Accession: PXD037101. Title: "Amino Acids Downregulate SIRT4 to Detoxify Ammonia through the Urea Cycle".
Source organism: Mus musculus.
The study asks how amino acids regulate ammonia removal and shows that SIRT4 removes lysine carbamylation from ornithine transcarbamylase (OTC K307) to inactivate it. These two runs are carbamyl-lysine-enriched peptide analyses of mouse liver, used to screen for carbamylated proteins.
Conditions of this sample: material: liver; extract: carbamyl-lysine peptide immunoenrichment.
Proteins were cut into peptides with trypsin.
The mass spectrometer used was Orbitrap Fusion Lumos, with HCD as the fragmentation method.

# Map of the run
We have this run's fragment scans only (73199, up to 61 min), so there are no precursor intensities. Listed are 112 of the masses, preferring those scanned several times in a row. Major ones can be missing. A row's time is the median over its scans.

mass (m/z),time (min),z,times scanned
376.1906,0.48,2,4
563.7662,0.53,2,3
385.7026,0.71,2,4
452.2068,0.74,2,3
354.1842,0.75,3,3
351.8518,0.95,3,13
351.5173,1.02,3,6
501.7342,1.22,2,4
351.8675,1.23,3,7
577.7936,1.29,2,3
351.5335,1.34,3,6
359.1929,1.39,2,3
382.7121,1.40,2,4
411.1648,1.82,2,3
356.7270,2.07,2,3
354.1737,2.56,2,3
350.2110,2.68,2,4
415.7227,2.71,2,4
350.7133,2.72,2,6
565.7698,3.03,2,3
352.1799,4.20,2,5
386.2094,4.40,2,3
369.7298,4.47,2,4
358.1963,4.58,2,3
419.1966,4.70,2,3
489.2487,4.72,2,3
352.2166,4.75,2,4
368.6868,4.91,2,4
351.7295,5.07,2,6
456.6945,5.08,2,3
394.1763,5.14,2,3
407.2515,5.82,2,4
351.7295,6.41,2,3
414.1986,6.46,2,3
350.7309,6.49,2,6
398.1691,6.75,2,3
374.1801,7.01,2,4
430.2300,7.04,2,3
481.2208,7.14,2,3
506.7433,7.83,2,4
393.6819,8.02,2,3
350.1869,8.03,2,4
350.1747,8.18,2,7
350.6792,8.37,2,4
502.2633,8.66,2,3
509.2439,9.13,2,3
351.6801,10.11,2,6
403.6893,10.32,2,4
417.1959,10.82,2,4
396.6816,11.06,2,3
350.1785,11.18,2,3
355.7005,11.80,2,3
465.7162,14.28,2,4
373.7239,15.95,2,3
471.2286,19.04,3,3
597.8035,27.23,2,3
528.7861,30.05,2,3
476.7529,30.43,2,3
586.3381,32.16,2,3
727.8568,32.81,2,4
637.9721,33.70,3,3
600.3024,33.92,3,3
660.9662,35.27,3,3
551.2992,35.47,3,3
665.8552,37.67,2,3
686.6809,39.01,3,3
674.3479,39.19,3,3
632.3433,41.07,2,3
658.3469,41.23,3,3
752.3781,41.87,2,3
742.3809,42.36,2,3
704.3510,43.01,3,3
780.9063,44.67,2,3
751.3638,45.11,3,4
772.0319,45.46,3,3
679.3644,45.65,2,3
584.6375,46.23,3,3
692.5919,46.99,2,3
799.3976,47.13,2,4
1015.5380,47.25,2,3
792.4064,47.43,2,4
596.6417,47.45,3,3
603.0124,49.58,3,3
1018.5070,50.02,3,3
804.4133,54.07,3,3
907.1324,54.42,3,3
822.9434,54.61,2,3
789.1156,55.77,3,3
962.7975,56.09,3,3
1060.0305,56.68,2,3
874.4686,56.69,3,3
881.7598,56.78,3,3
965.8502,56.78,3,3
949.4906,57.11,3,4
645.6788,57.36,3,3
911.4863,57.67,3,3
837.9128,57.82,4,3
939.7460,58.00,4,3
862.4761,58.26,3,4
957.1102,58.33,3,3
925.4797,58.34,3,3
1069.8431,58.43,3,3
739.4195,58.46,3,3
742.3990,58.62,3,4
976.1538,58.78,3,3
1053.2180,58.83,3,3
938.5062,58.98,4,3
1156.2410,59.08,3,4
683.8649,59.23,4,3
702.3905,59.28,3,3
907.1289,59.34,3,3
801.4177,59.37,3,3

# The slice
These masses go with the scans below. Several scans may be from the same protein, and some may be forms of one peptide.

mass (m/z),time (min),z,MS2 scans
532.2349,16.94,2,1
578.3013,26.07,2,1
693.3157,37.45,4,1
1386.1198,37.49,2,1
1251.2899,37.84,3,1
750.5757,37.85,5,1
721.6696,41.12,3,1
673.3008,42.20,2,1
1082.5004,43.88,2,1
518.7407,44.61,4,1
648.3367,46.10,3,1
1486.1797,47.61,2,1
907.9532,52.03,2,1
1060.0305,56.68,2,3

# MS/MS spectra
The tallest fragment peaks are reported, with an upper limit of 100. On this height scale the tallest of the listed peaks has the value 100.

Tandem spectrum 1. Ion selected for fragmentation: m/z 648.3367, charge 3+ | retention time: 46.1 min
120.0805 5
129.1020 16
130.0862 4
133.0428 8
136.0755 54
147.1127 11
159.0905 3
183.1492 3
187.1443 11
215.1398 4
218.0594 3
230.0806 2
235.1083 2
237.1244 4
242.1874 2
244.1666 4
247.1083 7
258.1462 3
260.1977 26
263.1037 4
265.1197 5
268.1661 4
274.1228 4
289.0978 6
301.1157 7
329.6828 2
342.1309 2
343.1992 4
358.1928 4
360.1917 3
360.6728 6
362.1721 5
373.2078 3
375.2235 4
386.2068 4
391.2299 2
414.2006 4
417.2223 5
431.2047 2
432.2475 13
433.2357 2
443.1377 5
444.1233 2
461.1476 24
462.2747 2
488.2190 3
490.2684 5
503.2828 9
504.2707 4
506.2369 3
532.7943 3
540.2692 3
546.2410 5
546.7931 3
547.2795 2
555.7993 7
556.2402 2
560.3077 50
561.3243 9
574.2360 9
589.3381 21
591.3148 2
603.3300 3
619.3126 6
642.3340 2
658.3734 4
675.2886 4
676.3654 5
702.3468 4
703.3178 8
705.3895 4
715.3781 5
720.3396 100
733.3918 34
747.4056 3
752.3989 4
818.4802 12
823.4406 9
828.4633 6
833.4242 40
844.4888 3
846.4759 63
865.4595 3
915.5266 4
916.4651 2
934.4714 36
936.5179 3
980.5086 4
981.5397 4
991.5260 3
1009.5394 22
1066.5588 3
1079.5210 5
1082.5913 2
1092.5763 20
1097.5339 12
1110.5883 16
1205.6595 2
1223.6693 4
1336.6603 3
First choice: KVDFVSGLYTLC(cam)GAGDIK
How sure: 0.99
Protein: Homogentisate 1,2-dioxygenase (Hgd, O09173)
Annotated peaks: 720.34 (y7), 846.48 (b8), 136.08 (immonium Y), 560.31 (y6), 833.42 (y8), 934.47 (y9), 733.39 (b7), 260.20 (y2), 1009.54 (b9), 589.34 (b5), 1092.58 (b10-H2O), 1110.59 (b10), 129.10 (y1-H2O), 432.25 (y4), 818.48 (a8), 1097.53 (y10), 147.11 (y1), 187.14 (int(TL-CO)), 503.28 (y5), 133.04 (immonium C(cam)), 703.32 (y7-NH3), 247.11 (int(YT-H2O)), 301.12 (int(GAGD)), 555.80 (b10 2+), 360.67 (y7 2+), 289.10 (int(C(cam)GA)), 828.46 (b8-H2O), 490.27 (b4), 1079.52 (y10-H2O), 265.12 (int(YT)), 120.08 (immonium F), 362.17 (int(VDF)), 676.37 (b6), 715.38 (b7-H2O), 981.54 (a9), 130.09 (y1-NH3), 215.14 (int(TL)), 237.12 (b4-NH3 2+), 1223.67 (b11), 375.22 (y3), 343.20 (b3), 274.12 (int(LC(cam))), 263.10 (int(DF)), 218.06 (int(C(cam)G)), 546.79 (b10-H2O 2+), 258.15 (int(SGL)), 1336.66 (y13-H2O), 991.53 (b9-H2O), 603.33 (b11-H2O 2+), 540.27 (y10-H2O 2+), 1205.66 (b11-H2O), 329.68 (b6-H2O 2+), 235.11 (int(DF-CO)), 1082.59 (a10), 242.19 (y2-H2O), 916.47 (y9-H2O), 547.28 (b10-NH3 2+), 642.33 (prec-H2O 3+), 462.27 (a4)

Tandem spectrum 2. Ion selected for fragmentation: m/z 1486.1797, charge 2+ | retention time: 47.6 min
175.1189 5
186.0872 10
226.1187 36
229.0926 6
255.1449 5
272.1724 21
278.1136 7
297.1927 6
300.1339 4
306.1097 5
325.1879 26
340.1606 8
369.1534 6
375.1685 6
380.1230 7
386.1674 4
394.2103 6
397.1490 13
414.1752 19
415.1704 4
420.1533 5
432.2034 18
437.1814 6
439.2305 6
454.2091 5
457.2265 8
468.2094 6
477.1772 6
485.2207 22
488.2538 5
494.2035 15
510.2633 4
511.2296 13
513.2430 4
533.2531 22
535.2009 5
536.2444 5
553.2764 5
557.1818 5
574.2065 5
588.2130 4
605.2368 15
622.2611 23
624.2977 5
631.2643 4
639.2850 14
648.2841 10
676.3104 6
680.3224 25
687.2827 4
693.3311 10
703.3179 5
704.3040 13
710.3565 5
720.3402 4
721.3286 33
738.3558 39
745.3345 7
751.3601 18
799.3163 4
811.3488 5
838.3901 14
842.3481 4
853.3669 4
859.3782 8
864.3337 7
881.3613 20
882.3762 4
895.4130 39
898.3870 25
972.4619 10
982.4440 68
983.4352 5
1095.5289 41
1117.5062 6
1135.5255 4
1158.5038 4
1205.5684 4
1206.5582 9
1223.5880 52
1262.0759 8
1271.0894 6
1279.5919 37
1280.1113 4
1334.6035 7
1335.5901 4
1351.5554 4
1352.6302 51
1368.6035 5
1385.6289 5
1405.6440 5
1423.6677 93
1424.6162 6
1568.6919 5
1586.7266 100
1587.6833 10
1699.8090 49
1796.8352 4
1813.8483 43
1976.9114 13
First choice: GQNNPQVC(cam)PYNLYAEQLSGSAFTC(cam)PR
How sure: 0.99
Protein: Homogentisate 1,2-dioxygenase (Hgd, O09173)
Annotated peaks: 1586.73 (y14), 1423.67 (y13), 982.44 (y9), 1223.59 (y11), 1352.63 (y12), 1699.81 (y15), 1813.85 (y16), 1095.53 (y10), 738.36 (b7), 895.41 (y8), 1279.59 (y22 2+), 226.12 (int(PQ)), 721.33 (b7-NH3), 325.19 (int(PQV)), 898.39 (b8), 680.32 (y5), 622.26 (b6-NH3), 485.22 (int(PQVC(cam))), 533.25 (y4), 272.17 (y2), 881.36 (b8-NH3), 414.18 (b4), 432.20 (y3), 751.36 (y6), 494.20 (b5-NH3), 639.29 (b6), 838.39 (y7), 397.15 (b4-NH3), 1976.91 (y17), 511.23 (b5), 186.09 (b2), 1206.56 (y11-NH3), 340.16 (int(NPQ)), 278.11 (int(YN)), 745.33 (int(PQVC(cam)PY)), 1271.09 (y22-NH3 2+), 375.17 (int(PYN)), 1117.51 (y19 2+), 439.23 (int(NPQV)), 229.09 (int(NN)), 535.20 (int(C(cam)PYN)), 710.36 (a7), 488.25 (int(PYNL)), 1368.60 (b12-NH3), 454.21 (int(QNNP)), 255.14 (y2-NH3), 1405.64 (y13-H2O), 1385.63 (b12), 175.12 (y1), 1335.59 (y12-NH3), 1205.57 (y11-H2O), 1796.84 (y16-NH3), 1158.50 (b10), 300.13 (b3), 720.34 (b7-H2O)

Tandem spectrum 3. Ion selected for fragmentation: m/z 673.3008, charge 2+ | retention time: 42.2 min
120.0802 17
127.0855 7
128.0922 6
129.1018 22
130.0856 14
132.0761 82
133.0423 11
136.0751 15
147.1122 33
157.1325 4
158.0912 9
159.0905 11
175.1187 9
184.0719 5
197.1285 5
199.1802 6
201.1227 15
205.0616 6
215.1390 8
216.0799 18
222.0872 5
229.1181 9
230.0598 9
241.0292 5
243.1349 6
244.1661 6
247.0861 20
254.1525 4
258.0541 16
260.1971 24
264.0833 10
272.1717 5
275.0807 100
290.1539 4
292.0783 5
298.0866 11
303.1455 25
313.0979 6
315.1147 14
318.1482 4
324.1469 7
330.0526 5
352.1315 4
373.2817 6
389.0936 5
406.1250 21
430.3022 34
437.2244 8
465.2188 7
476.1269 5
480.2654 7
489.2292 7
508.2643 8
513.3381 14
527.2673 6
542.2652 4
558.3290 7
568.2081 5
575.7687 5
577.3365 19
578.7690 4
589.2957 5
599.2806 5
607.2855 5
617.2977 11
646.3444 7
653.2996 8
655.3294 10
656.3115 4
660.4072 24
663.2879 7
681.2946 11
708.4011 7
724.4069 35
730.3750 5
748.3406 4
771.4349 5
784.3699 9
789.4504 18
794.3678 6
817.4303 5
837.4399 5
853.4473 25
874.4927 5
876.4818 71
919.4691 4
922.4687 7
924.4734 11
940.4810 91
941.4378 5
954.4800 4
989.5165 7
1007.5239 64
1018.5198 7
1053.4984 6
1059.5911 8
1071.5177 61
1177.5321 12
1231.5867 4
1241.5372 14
First choice: NC(cam)MSEFM(ox)GLIK
How sure: 0.99
Protein: Homogentisate 1,2-dioxygenase (Hgd, O09173)
Annotated peaks: 275.08 (b2), 940.48 (y8), 876.48 (y8-CH4SO), 1007.52 (y9-CH4SO), 1071.52 (y9), 724.41 (y6), 430.30 (y4), 147.11 (y1), 853.45 (y7), 260.20 (y2), 660.41 (y6-CH4SO), 129.10 (y1-H2O), 406.13 (b3), 247.09 (a2), 577.34 (y5), 789.45 (y7-CH4SO), 120.08 (immonium F), 258.05 (b2-NH3), 513.34 (y5-CH4SO), 130.09 (y1-NH3), 133.04 (immonium C(cam)), 465.22 (int(FM(ox)GL)), 922.47 (y8-H2O), 373.28 (y3), 389.09 (b3-NH3), 476.13 (b4-NH3), 318.15 (int(M(ox)GL)), 352.13 (int(FM(ox)G))

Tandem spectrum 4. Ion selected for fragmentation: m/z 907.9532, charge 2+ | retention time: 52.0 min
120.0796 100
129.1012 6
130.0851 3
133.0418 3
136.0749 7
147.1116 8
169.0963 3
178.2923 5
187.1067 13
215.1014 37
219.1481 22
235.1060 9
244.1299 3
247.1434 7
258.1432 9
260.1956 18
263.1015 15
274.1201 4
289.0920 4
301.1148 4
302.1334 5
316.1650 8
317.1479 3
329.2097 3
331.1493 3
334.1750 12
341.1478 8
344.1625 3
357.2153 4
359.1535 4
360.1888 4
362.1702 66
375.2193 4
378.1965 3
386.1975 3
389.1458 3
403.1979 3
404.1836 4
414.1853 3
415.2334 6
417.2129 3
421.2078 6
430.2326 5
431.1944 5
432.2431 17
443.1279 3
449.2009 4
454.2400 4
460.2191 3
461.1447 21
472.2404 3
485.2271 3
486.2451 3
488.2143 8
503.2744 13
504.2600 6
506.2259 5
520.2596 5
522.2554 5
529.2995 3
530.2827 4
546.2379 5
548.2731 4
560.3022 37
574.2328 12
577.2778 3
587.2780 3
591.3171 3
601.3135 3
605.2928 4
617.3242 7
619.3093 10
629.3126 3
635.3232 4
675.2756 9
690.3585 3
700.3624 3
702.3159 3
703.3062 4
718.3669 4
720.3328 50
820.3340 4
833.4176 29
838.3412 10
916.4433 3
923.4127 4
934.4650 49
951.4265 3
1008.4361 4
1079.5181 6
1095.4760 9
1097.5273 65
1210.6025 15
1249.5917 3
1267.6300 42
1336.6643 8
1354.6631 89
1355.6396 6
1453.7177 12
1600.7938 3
Relative to scan 1, this peptide measures about 128.10 Da lighter. Shared peaks include that scan's y3, y4, y5, y6, y7, y8, y9 and y10. Moved by the same mass: that scan's b3 to 215.10 (b2 here), b4 to 362.17 (b3 here), b6 to 548.27 (b5 here), b7 to 605.29 (b6 here), b8 to 718.37 (b7 here).
First choice: VDFVSGLYTLC(cam)GAGDIK
How sure: 0.99
Protein: Homogentisate 1,2-dioxygenase (Hgd, O09173)
Annotated peaks: 120.08 (immonium F), 1354.66 (y13), 362.17 (b3), 1097.53 (y10), 720.33 (y7), 934.47 (y9), 1267.63 (y12), 215.10 (b2), 560.30 (y6), 833.42 (y8), 219.15 (int(FV-CO)), 260.20 (y2), 432.24 (y4), 263.10 (int(DF)), 1210.60 (y11), 503.27 (y5), 187.11 (a2), 334.18 (a3), 1453.72 (y14), 258.14 (int(SGL)), 235.11 (int(DF-CO)), 1336.66 (y13-H2O), 147.11 (y1), 247.14 (int(FV)), 136.07 (immonium Y), 1079.52 (y10-H2O), 421.21 (int(SGLY)), 129.10 (y1-H2O), 449.20 (int(DFVS)), 301.11 (int(GAGD)), 375.22 (y3), 357.22 (y3-H2O), 605.29 (b6), 274.12 (int(LC(cam))), 703.31 (y7-NH3), 718.37 (b7), 548.27 (b5), 130.09 (y1-NH3), 417.21 (y8 2+), 916.44 (y9-H2O), 587.28 (b6-H2O), 702.32 (y7-H2O), 344.16 (b3-H2O), 1600.79 (y15), 133.04 (immonium C(cam)), 700.36 (b7-H2O), 244.13 (int(VSG))

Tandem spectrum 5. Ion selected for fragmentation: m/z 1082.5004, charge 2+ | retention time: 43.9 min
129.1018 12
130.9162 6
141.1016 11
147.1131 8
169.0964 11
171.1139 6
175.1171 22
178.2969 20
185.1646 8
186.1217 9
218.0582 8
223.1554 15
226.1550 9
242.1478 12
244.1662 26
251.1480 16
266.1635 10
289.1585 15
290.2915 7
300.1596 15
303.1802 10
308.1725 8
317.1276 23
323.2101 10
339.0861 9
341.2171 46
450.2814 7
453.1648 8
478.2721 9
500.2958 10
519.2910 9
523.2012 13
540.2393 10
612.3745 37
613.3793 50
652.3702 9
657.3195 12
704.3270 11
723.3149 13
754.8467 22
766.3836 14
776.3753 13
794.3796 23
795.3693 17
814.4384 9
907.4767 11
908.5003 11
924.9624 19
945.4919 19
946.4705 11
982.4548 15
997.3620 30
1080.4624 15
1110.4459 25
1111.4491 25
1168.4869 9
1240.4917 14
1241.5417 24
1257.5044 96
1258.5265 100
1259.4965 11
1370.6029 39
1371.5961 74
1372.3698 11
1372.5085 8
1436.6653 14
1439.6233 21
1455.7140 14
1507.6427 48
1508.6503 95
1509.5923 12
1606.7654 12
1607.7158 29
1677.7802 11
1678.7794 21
First choice: SNNGLAVHIFLC(cam)N(deam)SSMENR
How sure: 0.80
Alternative assignments: SNN(deam)GLAVHIFLC(cam)NSSMENR (0.10)
The doubt is over which residue is modified.
Protein: Homogentisate 1,2-dioxygenase (Hgd, O09173)
Annotated peaks, taking the likeliest candidate: 1258.53 (y10), 1508.65 (y12), 1371.60 (y11), 341.22 (int(GLAV)), 1607.72 (y13), 1111.45 (y9), 754.85 (y12 2+), 175.12 (y1), 1678.78 (y14), 795.37 (y13-H2O 2+), 289.16 (y2), 1240.49 (y10-H2O), 723.31 (y6), 776.38 (b8-NH3), 242.15 (int(GLA)), 540.24 (b6-NH3), 308.17 (int(AVH))

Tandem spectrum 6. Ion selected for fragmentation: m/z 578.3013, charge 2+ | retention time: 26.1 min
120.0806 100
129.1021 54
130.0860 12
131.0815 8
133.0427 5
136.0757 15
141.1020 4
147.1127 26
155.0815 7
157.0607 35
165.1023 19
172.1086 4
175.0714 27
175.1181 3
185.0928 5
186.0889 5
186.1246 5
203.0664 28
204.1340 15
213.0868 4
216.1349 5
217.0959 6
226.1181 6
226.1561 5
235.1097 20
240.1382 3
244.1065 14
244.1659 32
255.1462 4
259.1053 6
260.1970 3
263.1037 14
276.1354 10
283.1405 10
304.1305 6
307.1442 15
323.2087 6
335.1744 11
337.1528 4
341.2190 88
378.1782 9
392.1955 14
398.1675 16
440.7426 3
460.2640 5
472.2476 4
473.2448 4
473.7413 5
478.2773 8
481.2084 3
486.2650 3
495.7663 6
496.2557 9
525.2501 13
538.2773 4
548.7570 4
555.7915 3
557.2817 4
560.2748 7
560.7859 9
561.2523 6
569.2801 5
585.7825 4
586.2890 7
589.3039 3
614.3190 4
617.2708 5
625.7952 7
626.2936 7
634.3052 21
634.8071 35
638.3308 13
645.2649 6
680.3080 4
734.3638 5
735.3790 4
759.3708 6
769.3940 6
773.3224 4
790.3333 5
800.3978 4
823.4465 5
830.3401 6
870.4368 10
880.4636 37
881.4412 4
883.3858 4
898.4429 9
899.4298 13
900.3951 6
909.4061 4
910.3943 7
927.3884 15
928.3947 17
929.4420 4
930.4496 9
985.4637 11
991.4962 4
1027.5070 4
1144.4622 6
First choice: FQGK(cam)LFAC(cam)K
How sure: 0.90
Protein: Homogentisate 1,2-dioxygenase (Hgd, O09173)
Annotated peaks: 120.08 (immonium F), 129.10 (y1-H2O), 880.46 (y7), 147.11 (y1), 307.14 (y2), 638.33 (y5), 525.25 (y4), 130.09 (y1-NH3), 276.14 (b2), 496.26 (y8-NH3 2+), 378.18 (y3), 259.11 (b2-NH3), 133.04 (immonium C(cam)), 823.45 (y6), 991.50 (b8-H2O), 614.32 (b5-NH3), 440.74 (y7 2+)

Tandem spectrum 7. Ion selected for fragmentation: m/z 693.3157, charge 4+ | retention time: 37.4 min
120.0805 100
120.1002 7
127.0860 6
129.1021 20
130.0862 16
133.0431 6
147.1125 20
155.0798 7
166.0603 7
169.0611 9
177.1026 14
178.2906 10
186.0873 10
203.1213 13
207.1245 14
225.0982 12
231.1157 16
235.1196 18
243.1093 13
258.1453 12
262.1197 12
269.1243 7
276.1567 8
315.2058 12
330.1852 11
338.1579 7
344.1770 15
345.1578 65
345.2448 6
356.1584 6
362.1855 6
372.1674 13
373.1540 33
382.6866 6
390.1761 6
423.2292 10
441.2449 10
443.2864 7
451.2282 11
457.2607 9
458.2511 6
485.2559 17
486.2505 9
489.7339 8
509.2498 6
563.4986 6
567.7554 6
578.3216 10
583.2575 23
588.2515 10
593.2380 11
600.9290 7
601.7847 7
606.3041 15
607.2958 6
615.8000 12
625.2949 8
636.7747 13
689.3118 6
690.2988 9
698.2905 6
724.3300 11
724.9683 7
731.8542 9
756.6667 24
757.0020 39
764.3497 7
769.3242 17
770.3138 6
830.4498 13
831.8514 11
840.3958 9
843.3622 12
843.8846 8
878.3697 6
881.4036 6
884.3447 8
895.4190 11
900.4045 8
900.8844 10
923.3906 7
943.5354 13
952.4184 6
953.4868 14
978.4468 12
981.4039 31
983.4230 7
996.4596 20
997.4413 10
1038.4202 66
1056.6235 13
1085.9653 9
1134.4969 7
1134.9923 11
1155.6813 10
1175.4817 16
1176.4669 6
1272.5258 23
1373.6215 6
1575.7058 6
First choice: QGGFLPGGGSLHSAMTPHGPDADC(cam)FEK
How sure: 0.99
Protein: Homogentisate 1,2-dioxygenase (Hgd, O09173)
Annotated peaks: 120.08 (immonium F), 1038.42 (y9), 757.00 (y22 3+ isotope), 373.15 (b4-NH3), 981.40 (y8), 756.67 (y22 3+), 583.26 (y4), 1272.53 (y11), 147.11 (y1), 129.10 (y1-H2O), 235.12 (int(PH)), 485.26 (b5-H2O), 769.32 (y6), 1175.48 (y10), 130.09 (y1-NH3), 207.12 (int(PH-CO)), 953.49 (b11-H2O), 636.77 (y11 2+), 372.17 (b4-H2O), 243.11 (b3), 225.10 (b3-H2O), 258.15 (y2-H2O), 262.12 (int(GGF)), 895.42 (b19 2+), 1134.99 (y22 2+ isotope), 831.85 (y15 2+), 588.25 (y10 2+), 423.23 (y3), 186.09 (b2), 1085.97 (y21 2+), 169.06 (b2-NH3), 840.40 (b10-H2O), 884.34 (y7), 276.16 (y2), 625.29 (b14-NH3 2+), 269.12 (int(PGGG)), 1134.50 (y22 2+), 362.19 (a4), 133.04 (immonium C(cam)), 698.29 (y5), 356.16 (int(PGGGS)), 390.18 (b4), 881.40 (y26 3+)

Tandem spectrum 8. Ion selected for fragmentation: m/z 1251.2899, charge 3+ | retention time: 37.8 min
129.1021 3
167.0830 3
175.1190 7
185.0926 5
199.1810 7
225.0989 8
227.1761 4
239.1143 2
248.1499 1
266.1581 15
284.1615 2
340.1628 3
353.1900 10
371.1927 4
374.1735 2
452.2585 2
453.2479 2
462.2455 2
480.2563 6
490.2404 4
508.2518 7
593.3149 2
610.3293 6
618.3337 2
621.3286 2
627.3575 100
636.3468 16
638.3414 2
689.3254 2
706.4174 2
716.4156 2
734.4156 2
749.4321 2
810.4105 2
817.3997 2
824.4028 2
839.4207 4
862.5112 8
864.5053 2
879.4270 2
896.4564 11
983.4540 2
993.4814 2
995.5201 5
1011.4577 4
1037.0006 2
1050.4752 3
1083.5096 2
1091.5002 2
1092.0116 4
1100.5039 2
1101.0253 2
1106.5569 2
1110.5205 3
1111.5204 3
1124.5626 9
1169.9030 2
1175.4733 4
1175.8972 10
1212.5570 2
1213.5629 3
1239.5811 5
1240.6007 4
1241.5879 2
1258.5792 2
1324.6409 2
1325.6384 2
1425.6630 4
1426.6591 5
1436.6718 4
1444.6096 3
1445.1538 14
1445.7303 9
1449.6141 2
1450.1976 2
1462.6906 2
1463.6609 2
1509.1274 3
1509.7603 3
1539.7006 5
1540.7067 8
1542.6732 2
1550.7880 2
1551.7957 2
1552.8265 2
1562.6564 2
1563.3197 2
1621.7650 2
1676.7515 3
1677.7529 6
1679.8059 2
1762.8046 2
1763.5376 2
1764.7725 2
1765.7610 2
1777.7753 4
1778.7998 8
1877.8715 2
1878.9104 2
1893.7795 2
First choice: ILPSVSHKPFESIDQGHVTHN(deam)WDEVGPDPNQLR at M+2
How sure: 0.90
Protein: Homogentisate 1,2-dioxygenase (Hgd, O09173)
Annotated peaks: 627.36 (y5), 636.35 (int(PSVSHK)), 266.16 (int(HK)), 896.46 (y8), 353.19 (int(SHK)), 1124.56 (y10), 225.10 (int(SH)), 862.51 (b8), 1778.80 (y15), 1540.71 (y13), 199.18 (a2), 508.25 (int(PSVSH)), 175.12 (y1), 610.33 (y5-NH3), 1677.75 (y14), 1426.66 (y12 isotope), 995.52 (y9), 185.09 (int(PS)), 1239.58 (y11), 371.19 (int(PSVS)), 839.42 (y7), 1092.01 (y19-NH3 2+), 227.18 (b2), 1425.66 (y12), 284.16 (int(PSV)), 1551.80 (b14 isotope), 734.42 (b7), 1100.50 (y19 2+), 706.42 (a7), 1877.87 (y16), 452.26 (int(VSHK)), 1106.56 (y10-H2O), 716.42 (b7-H2O), 1550.79 (b14), 879.43 (y8-NH3), 1091.50 (y19-H2O 2+), 618.33 (b11 2+), 239.11 (int(TH))

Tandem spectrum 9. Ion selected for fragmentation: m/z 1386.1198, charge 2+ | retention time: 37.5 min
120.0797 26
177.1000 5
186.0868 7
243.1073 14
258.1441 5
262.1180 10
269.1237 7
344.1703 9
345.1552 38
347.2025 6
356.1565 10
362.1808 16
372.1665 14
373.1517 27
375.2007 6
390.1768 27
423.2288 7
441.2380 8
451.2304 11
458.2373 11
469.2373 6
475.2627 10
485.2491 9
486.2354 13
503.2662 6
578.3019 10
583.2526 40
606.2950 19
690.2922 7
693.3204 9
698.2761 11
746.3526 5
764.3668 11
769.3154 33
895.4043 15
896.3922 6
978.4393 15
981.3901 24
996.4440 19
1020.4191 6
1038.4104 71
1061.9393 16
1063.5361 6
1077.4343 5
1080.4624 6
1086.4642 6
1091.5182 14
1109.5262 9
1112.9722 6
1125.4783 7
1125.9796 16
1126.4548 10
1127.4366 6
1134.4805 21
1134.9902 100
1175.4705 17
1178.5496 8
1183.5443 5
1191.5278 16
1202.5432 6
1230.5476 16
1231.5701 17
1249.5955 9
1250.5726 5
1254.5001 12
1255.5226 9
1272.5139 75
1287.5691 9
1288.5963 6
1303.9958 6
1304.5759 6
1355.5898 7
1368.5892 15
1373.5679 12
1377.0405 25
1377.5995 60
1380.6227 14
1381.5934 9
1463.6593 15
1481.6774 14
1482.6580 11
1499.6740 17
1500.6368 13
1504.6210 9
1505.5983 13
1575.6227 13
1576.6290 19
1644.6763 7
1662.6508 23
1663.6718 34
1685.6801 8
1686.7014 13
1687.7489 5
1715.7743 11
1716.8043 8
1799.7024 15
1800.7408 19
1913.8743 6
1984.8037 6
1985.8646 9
First choice: QGGFLPGGGSLHSAMTPHGPDADC(cam)FEK at M+1
How sure: 0.98
Protein: Homogentisate 1,2-dioxygenase (Hgd, O09173)
Annotated peaks: 1134.99 (y22 2+ isotope), 1272.51 (y11), 1038.41 (y9), 583.25 (y4), 769.32 (y6), 390.18 (b4), 373.15 (b4-NH3), 120.08 (immonium F), 981.39 (y8), 1662.65 (y15), 1134.48 (y22 2+), 1576.63 (y14 isotope), 1175.47 (y10), 362.18 (a4), 1125.98 (y22-NH3 2+), 895.40 (b19 2+), 372.17 (b4-H2O), 1481.68 (b16-NH3), 1091.52 (b12-NH3), 243.11 (b3), 1380.62 (b15-NH3), 1575.62 (y14), 486.24 (b5-NH3), 1254.50 (y11-H2O), 1373.57 (y12), 698.28 (y5), 1715.77 (b18-NH3), 356.16 (int(PGGGS)), 262.12 (int(GGF)), 475.26 (a5), 485.25 (b5-H2O), 1249.60 (b14-NH3), 1504.62 (y13), 1178.55 (b13-NH3), 1644.68 (y15-H2O), 269.12 (int(PGGG)), 423.23 (y3), 186.09 (b2), 1125.48 (y22-H2O 2+), 1020.42 (y9-H2O), 375.20 (int(GGFL)), 503.27 (b5), 469.24 (int(PGGGSL)), 258.14 (y2-H2O), 1077.43 (y21-NH3 2+)

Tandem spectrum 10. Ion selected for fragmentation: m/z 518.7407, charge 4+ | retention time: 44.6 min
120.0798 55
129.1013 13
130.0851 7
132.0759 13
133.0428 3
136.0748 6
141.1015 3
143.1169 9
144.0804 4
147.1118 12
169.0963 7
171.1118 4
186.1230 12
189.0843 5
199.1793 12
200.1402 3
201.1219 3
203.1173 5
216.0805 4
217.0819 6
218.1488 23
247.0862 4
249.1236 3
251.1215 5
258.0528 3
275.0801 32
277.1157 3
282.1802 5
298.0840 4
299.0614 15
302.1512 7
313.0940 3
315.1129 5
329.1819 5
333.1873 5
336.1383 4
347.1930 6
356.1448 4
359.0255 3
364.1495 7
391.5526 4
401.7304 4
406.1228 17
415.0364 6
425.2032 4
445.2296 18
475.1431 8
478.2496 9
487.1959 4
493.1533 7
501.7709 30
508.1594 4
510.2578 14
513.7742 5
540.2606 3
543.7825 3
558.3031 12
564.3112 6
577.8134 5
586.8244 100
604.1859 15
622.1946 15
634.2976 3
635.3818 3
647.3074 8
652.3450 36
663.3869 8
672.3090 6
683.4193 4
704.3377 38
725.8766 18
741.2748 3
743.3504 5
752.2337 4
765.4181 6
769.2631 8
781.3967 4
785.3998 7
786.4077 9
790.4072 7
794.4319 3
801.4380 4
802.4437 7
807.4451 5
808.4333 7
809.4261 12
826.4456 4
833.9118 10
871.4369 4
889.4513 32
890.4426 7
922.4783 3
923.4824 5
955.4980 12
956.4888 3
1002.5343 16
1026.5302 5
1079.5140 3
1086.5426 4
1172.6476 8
Against scan 3, this peptide measures about 726.35 Da heavier. The peaks in common include scan 3's b2, b3 and y1.
First choice: NC(cam)MSEFMGLIK(cam)GHYEAK
How sure: 0.90
Protein: Homogentisate 1,2-dioxygenase (Hgd, O09173)
Annotated peaks: 586.82 (y10 2+), 120.08 (immonium F), 704.34 (y6), 652.35 (y11 2+), 889.45 (y7), 275.08 (b2), 501.77 (y8 2+), 218.15 (y2), 445.23 (y7 2+), 725.88 (y12 2+), 406.12 (b3), 1002.53 (y8), 622.19 (b5), 604.19 (b5-H2O), 510.26 (y4), 129.10 (y1-H2O), 147.11 (y1), 833.91 (y14 2+), 143.12 (int(GL-CO)), 475.14 (b4-H2O), 647.31 (y5), 769.26 (b6), 1172.65 (y10), 890.44 (y15-H2O 2+), 130.09 (y1-NH3), 364.15 (int(SEF)), 790.41 (y13 2+), 302.15 (int(MGL)), 493.15 (b4), 217.08 (int(SE)), 136.07 (immonium Y), 347.19 (y3), 329.18 (y3-H2O), 577.81 (y10-H2O 2+), 171.11 (int(GL)), 752.23 (b6-NH3), 247.09 (a2), 871.44 (y7-H2O), 487.20 (int(GHYE)), 336.14 (int(FMG)), 391.55 (y10 3+), 781.40 (y13-H2O 2+), 258.05 (b2-NH3), 200.14 (y2-H2O), 201.12 (y2-NH3), 249.12 (int(EF-CO)), 133.04 (immonium C(cam)), 277.12 (int(EF))

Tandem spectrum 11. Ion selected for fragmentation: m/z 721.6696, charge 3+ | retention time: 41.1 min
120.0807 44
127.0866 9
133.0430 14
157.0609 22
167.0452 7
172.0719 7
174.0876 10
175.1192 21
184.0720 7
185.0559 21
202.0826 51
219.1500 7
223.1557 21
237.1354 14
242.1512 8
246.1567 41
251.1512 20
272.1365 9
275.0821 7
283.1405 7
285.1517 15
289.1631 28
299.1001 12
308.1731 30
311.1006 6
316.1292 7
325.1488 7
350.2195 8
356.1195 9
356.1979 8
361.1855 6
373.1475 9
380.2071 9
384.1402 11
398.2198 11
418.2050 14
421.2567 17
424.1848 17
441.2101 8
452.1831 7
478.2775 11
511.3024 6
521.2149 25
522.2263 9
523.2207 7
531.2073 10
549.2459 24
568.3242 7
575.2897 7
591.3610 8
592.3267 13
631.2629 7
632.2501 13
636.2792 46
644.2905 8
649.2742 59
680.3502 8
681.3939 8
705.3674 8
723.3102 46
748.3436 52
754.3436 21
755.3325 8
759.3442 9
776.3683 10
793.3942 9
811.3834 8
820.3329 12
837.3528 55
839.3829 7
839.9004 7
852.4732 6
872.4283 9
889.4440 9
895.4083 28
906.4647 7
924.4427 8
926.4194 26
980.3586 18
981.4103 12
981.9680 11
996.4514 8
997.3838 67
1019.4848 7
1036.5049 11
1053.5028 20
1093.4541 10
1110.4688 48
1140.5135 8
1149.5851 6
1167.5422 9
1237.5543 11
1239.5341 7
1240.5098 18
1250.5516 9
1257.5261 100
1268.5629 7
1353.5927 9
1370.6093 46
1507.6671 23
First choice: SNNGLAVHIFLC(cam)NSSMENR
How sure: 0.90
Protein: Homogentisate 1,2-dioxygenase (Hgd, O09173)
Annotated peaks: 1257.53 (y10), 997.38 (y8), 837.35 (y7), 202.08 (b2), 1110.47 (y9), 1370.61 (y11), 636.28 (y5), 723.31 (y6), 120.08 (immonium F), 308.17 (int(AVH)), 289.16 (y2), 549.25 (y4), 1507.67 (y12), 223.16 (int(HI-CO)), 175.12 (y1), 754.34 (y12 2+), 185.06 (b2-NH3), 251.15 (int(HI)), 980.36 (y8-NH3), 1240.51 (y10-NH3), 421.26 (int(LAVH)), 418.21 (y3), 133.04 (immonium C(cam)), 237.14 (int(VH)), 820.33 (y7-NH3), 299.10 (b3-NH3), 398.22 (int(HIF)), 776.37 (b8-NH3), 174.09 (a2), 793.39 (b8), 889.44 (b9-NH3), 373.15 (b4), 356.12 (b4-NH3), 272.14 (y2-NH3), 1353.59 (y11-NH3), 350.22 (int(VHI)), 242.15 (int(GLA)), 924.44 (y16 2+), 184.07 (b2-H2O), 172.07 (int(NG)), 316.13 (b3), 1239.53 (y10-H2O), 275.08 (int(C(cam)N)), 511.30 (int(HIFL))
Another precursor seems to contribute: GPQLFHMDPSGTFVQC(cam)DAR, 3+, precursor 721.66. Ions: 246.16 (y2), 283.14 (b3), 361.19 (y3), 521.21 (y4), 649.27 (y5), 680.35 (b6), 748.34 (y6), 895.41 (y7), 926.42 (b8), 996.45 (y8), 1140.51 (y10)

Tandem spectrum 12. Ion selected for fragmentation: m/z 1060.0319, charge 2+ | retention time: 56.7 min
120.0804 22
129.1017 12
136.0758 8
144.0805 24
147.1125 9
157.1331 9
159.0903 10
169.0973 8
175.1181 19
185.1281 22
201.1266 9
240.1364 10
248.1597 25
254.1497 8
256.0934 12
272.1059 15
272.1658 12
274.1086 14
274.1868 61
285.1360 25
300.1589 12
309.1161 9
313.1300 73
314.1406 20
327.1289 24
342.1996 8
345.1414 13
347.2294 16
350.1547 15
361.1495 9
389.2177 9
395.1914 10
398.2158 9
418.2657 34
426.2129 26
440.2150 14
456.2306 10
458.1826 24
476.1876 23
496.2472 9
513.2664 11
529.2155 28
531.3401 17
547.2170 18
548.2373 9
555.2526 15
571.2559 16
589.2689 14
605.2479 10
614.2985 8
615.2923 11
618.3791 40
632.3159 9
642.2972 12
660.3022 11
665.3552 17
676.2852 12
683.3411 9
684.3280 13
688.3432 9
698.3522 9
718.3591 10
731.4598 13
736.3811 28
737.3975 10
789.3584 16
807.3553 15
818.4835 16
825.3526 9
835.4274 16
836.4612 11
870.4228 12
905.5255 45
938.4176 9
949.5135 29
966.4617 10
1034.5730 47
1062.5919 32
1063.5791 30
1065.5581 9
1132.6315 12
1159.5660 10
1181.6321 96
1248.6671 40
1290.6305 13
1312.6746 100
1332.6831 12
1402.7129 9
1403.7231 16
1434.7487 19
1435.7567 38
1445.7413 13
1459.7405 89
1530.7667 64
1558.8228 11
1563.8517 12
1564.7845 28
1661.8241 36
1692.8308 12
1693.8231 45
First choice: IADGTMAFMFESSLSLAVTK
How sure: 0.99
Protein: Homogentisate 1,2-dioxygenase (Hgd, O09173)
Annotated peaks: 1312.67 (y12), 1181.63 (y11), 1459.74 (y13), 1530.77 (y14), 1034.57 (y10), 905.53 (y9), 618.38 (y6), 1661.82 (y15), 418.27 (y4), 248.16 (y2), 120.08 (immonium F), 185.13 (b2), 531.34 (y5), 789.36 (b8-H2O), 347.23 (y3), 571.26 (b6-H2O), 818.48 (y8), 807.36 (b8), 350.15 (int(MAF)), 440.22 (b5-H2O), 589.27 (b6), 345.14 (int(ADGT)), 731.46 (y7), 272.17 (a3), 300.16 (b3), 642.30 (b7-H2O), 129.10 (y1-H2O), 660.30 (b7), 157.13 (a2), 147.11 (y1), 938.42 (b9)

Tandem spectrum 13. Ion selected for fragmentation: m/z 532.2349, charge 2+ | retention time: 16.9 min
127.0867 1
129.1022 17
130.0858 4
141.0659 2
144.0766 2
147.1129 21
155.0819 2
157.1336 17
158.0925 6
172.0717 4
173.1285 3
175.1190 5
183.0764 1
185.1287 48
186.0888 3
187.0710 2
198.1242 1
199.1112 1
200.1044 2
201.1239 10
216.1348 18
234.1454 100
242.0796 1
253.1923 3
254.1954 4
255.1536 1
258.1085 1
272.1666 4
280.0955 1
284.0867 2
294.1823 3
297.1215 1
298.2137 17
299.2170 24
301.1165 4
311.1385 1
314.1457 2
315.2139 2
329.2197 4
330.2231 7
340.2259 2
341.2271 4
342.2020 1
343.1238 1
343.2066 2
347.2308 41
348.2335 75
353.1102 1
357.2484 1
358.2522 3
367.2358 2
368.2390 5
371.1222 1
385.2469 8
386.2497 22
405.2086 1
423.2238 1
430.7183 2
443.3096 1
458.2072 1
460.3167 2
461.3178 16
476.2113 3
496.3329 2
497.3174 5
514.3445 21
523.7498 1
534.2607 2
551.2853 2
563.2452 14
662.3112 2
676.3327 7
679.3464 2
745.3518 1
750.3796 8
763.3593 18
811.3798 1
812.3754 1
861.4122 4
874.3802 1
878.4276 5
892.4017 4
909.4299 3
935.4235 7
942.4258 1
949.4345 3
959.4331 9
First choice: NGESLSEGDR
How sure: 0.90
Protein: Cell adhesion molecule CEACAM1 (Ceacam1, P31809) (or a close relative)
Annotated peaks: 763.36 (y7), 563.25 (y5), 676.33 (y6), 158.09 (y1-NH3), 175.12 (y1), 892.40 (y8), 172.07 (b2), 301.12 (b3), 949.43 (y9), 476.21 (y4), 284.09 (b3-NH3), 144.08 (a2), 874.38 (y8-H2O), 745.35 (y7-H2O), 371.12 (b4-NH3), 458.21 (y4-H2O)

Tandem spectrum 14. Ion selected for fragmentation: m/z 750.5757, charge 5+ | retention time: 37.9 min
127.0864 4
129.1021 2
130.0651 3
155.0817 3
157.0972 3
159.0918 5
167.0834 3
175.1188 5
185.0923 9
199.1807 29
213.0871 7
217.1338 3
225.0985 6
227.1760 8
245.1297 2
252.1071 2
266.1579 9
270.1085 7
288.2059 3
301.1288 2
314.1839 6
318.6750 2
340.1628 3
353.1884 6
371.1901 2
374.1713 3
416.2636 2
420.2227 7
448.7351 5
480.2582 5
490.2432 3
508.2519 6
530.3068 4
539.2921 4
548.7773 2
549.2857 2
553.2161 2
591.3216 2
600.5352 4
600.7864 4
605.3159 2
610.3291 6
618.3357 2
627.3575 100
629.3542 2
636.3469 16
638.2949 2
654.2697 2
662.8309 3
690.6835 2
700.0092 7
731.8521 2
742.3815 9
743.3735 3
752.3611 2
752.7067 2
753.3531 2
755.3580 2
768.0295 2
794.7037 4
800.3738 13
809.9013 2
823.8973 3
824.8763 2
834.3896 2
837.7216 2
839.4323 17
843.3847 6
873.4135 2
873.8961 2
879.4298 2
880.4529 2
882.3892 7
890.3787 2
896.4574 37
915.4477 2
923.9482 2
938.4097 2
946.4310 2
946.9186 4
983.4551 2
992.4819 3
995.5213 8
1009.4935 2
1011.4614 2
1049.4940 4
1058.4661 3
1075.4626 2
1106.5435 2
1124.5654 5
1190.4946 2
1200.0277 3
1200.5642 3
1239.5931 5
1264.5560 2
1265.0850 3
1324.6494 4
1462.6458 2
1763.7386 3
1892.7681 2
First choice: ILPSVSHKPFESIDQGHVTHNWDEVGPDPNQLR
How sure: 0.90
Protein: Homogentisate 1,2-dioxygenase (Hgd, O09173)
Annotated peaks: 627.36 (y5), 896.46 (y8), 199.18 (a2), 839.43 (y7), 636.35 (int(PSVSHK)), 742.38 (y6), 185.09 (int(PS)), 227.18 (b2), 995.52 (y9), 270.11 (int(GPD)), 420.22 (y7 2+), 213.09 (int(PD)), 314.18 (y5 2+), 225.10 (int(SH)), 508.25 (int(PSVSH)), 610.33 (y5-NH3), 159.09 (immonium W), 448.74 (y8 2+), 1124.57 (y10), 1239.59 (y11), 175.12 (y1), 530.31 (y4), 127.09 (int(GP-CO)), 167.08 (int(PS-H2O)), 340.16 (int(PNQ)), 155.08 (int(GP)), 217.13 (int(PF-CO)), 374.17 (int(PFE)), 157.10 (int(VG)), 288.21 (y2), 553.22 (int(HNWD)), 1106.54 (y10-H2O), 416.26 (y3), 129.10 (int(VG-CO)), 301.13 (int(NW)), 245.13 (int(PF)), 618.34 (b11 2+), 371.19 (int(PSVS)), 879.43 (y8-NH3), 252.11 (int(HN))

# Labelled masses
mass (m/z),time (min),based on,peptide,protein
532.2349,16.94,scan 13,NGESLSEGDR,Ceacam1 (or a close relative)
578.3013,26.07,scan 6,FQGK(cam)LFAC(cam)K,Hgd
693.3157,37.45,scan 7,QGGFLPGGGSLHSAMTPHGPDADC(cam)FEK,Hgd
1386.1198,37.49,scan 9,QGGFLPGGGSLHSAMTPHGPDADC(cam)FEK at M+1,Hgd
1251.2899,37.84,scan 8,ILPSVSHKPFESIDQGHVTHN(deam)WDEVGPDPNQLR at M+2,Hgd
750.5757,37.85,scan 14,ILPSVSHKPFESIDQGHVTHNWDEVGPDPNQLR,Hgd
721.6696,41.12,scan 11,SNNGLAVHIFLC(cam)NSSMENR,Hgd
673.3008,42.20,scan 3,NC(cam)MSEFM(ox)GLIK,Hgd
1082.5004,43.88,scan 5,SNNGLAVHIFLC(cam)N(deam)SSMENR (site uncertain),Hgd
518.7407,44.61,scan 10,NC(cam)MSEFMGLIK(cam)GHYEAK,Hgd
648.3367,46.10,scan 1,KVDFVSGLYTLC(cam)GAGDIK,Hgd
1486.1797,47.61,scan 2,GQNNPQVC(cam)PYNLYAEQLSGSAFTC(cam)PR,Hgd
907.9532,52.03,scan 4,VDFVSGLYTLC(cam)GAGDIK,Hgd
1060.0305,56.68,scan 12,IADGTMAFMFESSLSLAVTK,Hgd

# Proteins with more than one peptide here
- Scans 1, 2, 3, 4, 5, 6, 7, 8, 9, 10, 11, 12 and 14: 10 peptides of Homogentisate 1,2-dioxygenase (Hgd, O09173). These scans cover residues 28-53, 64-96, 109-145, 249-257, 337-380 and 391-410 of its 445 residues.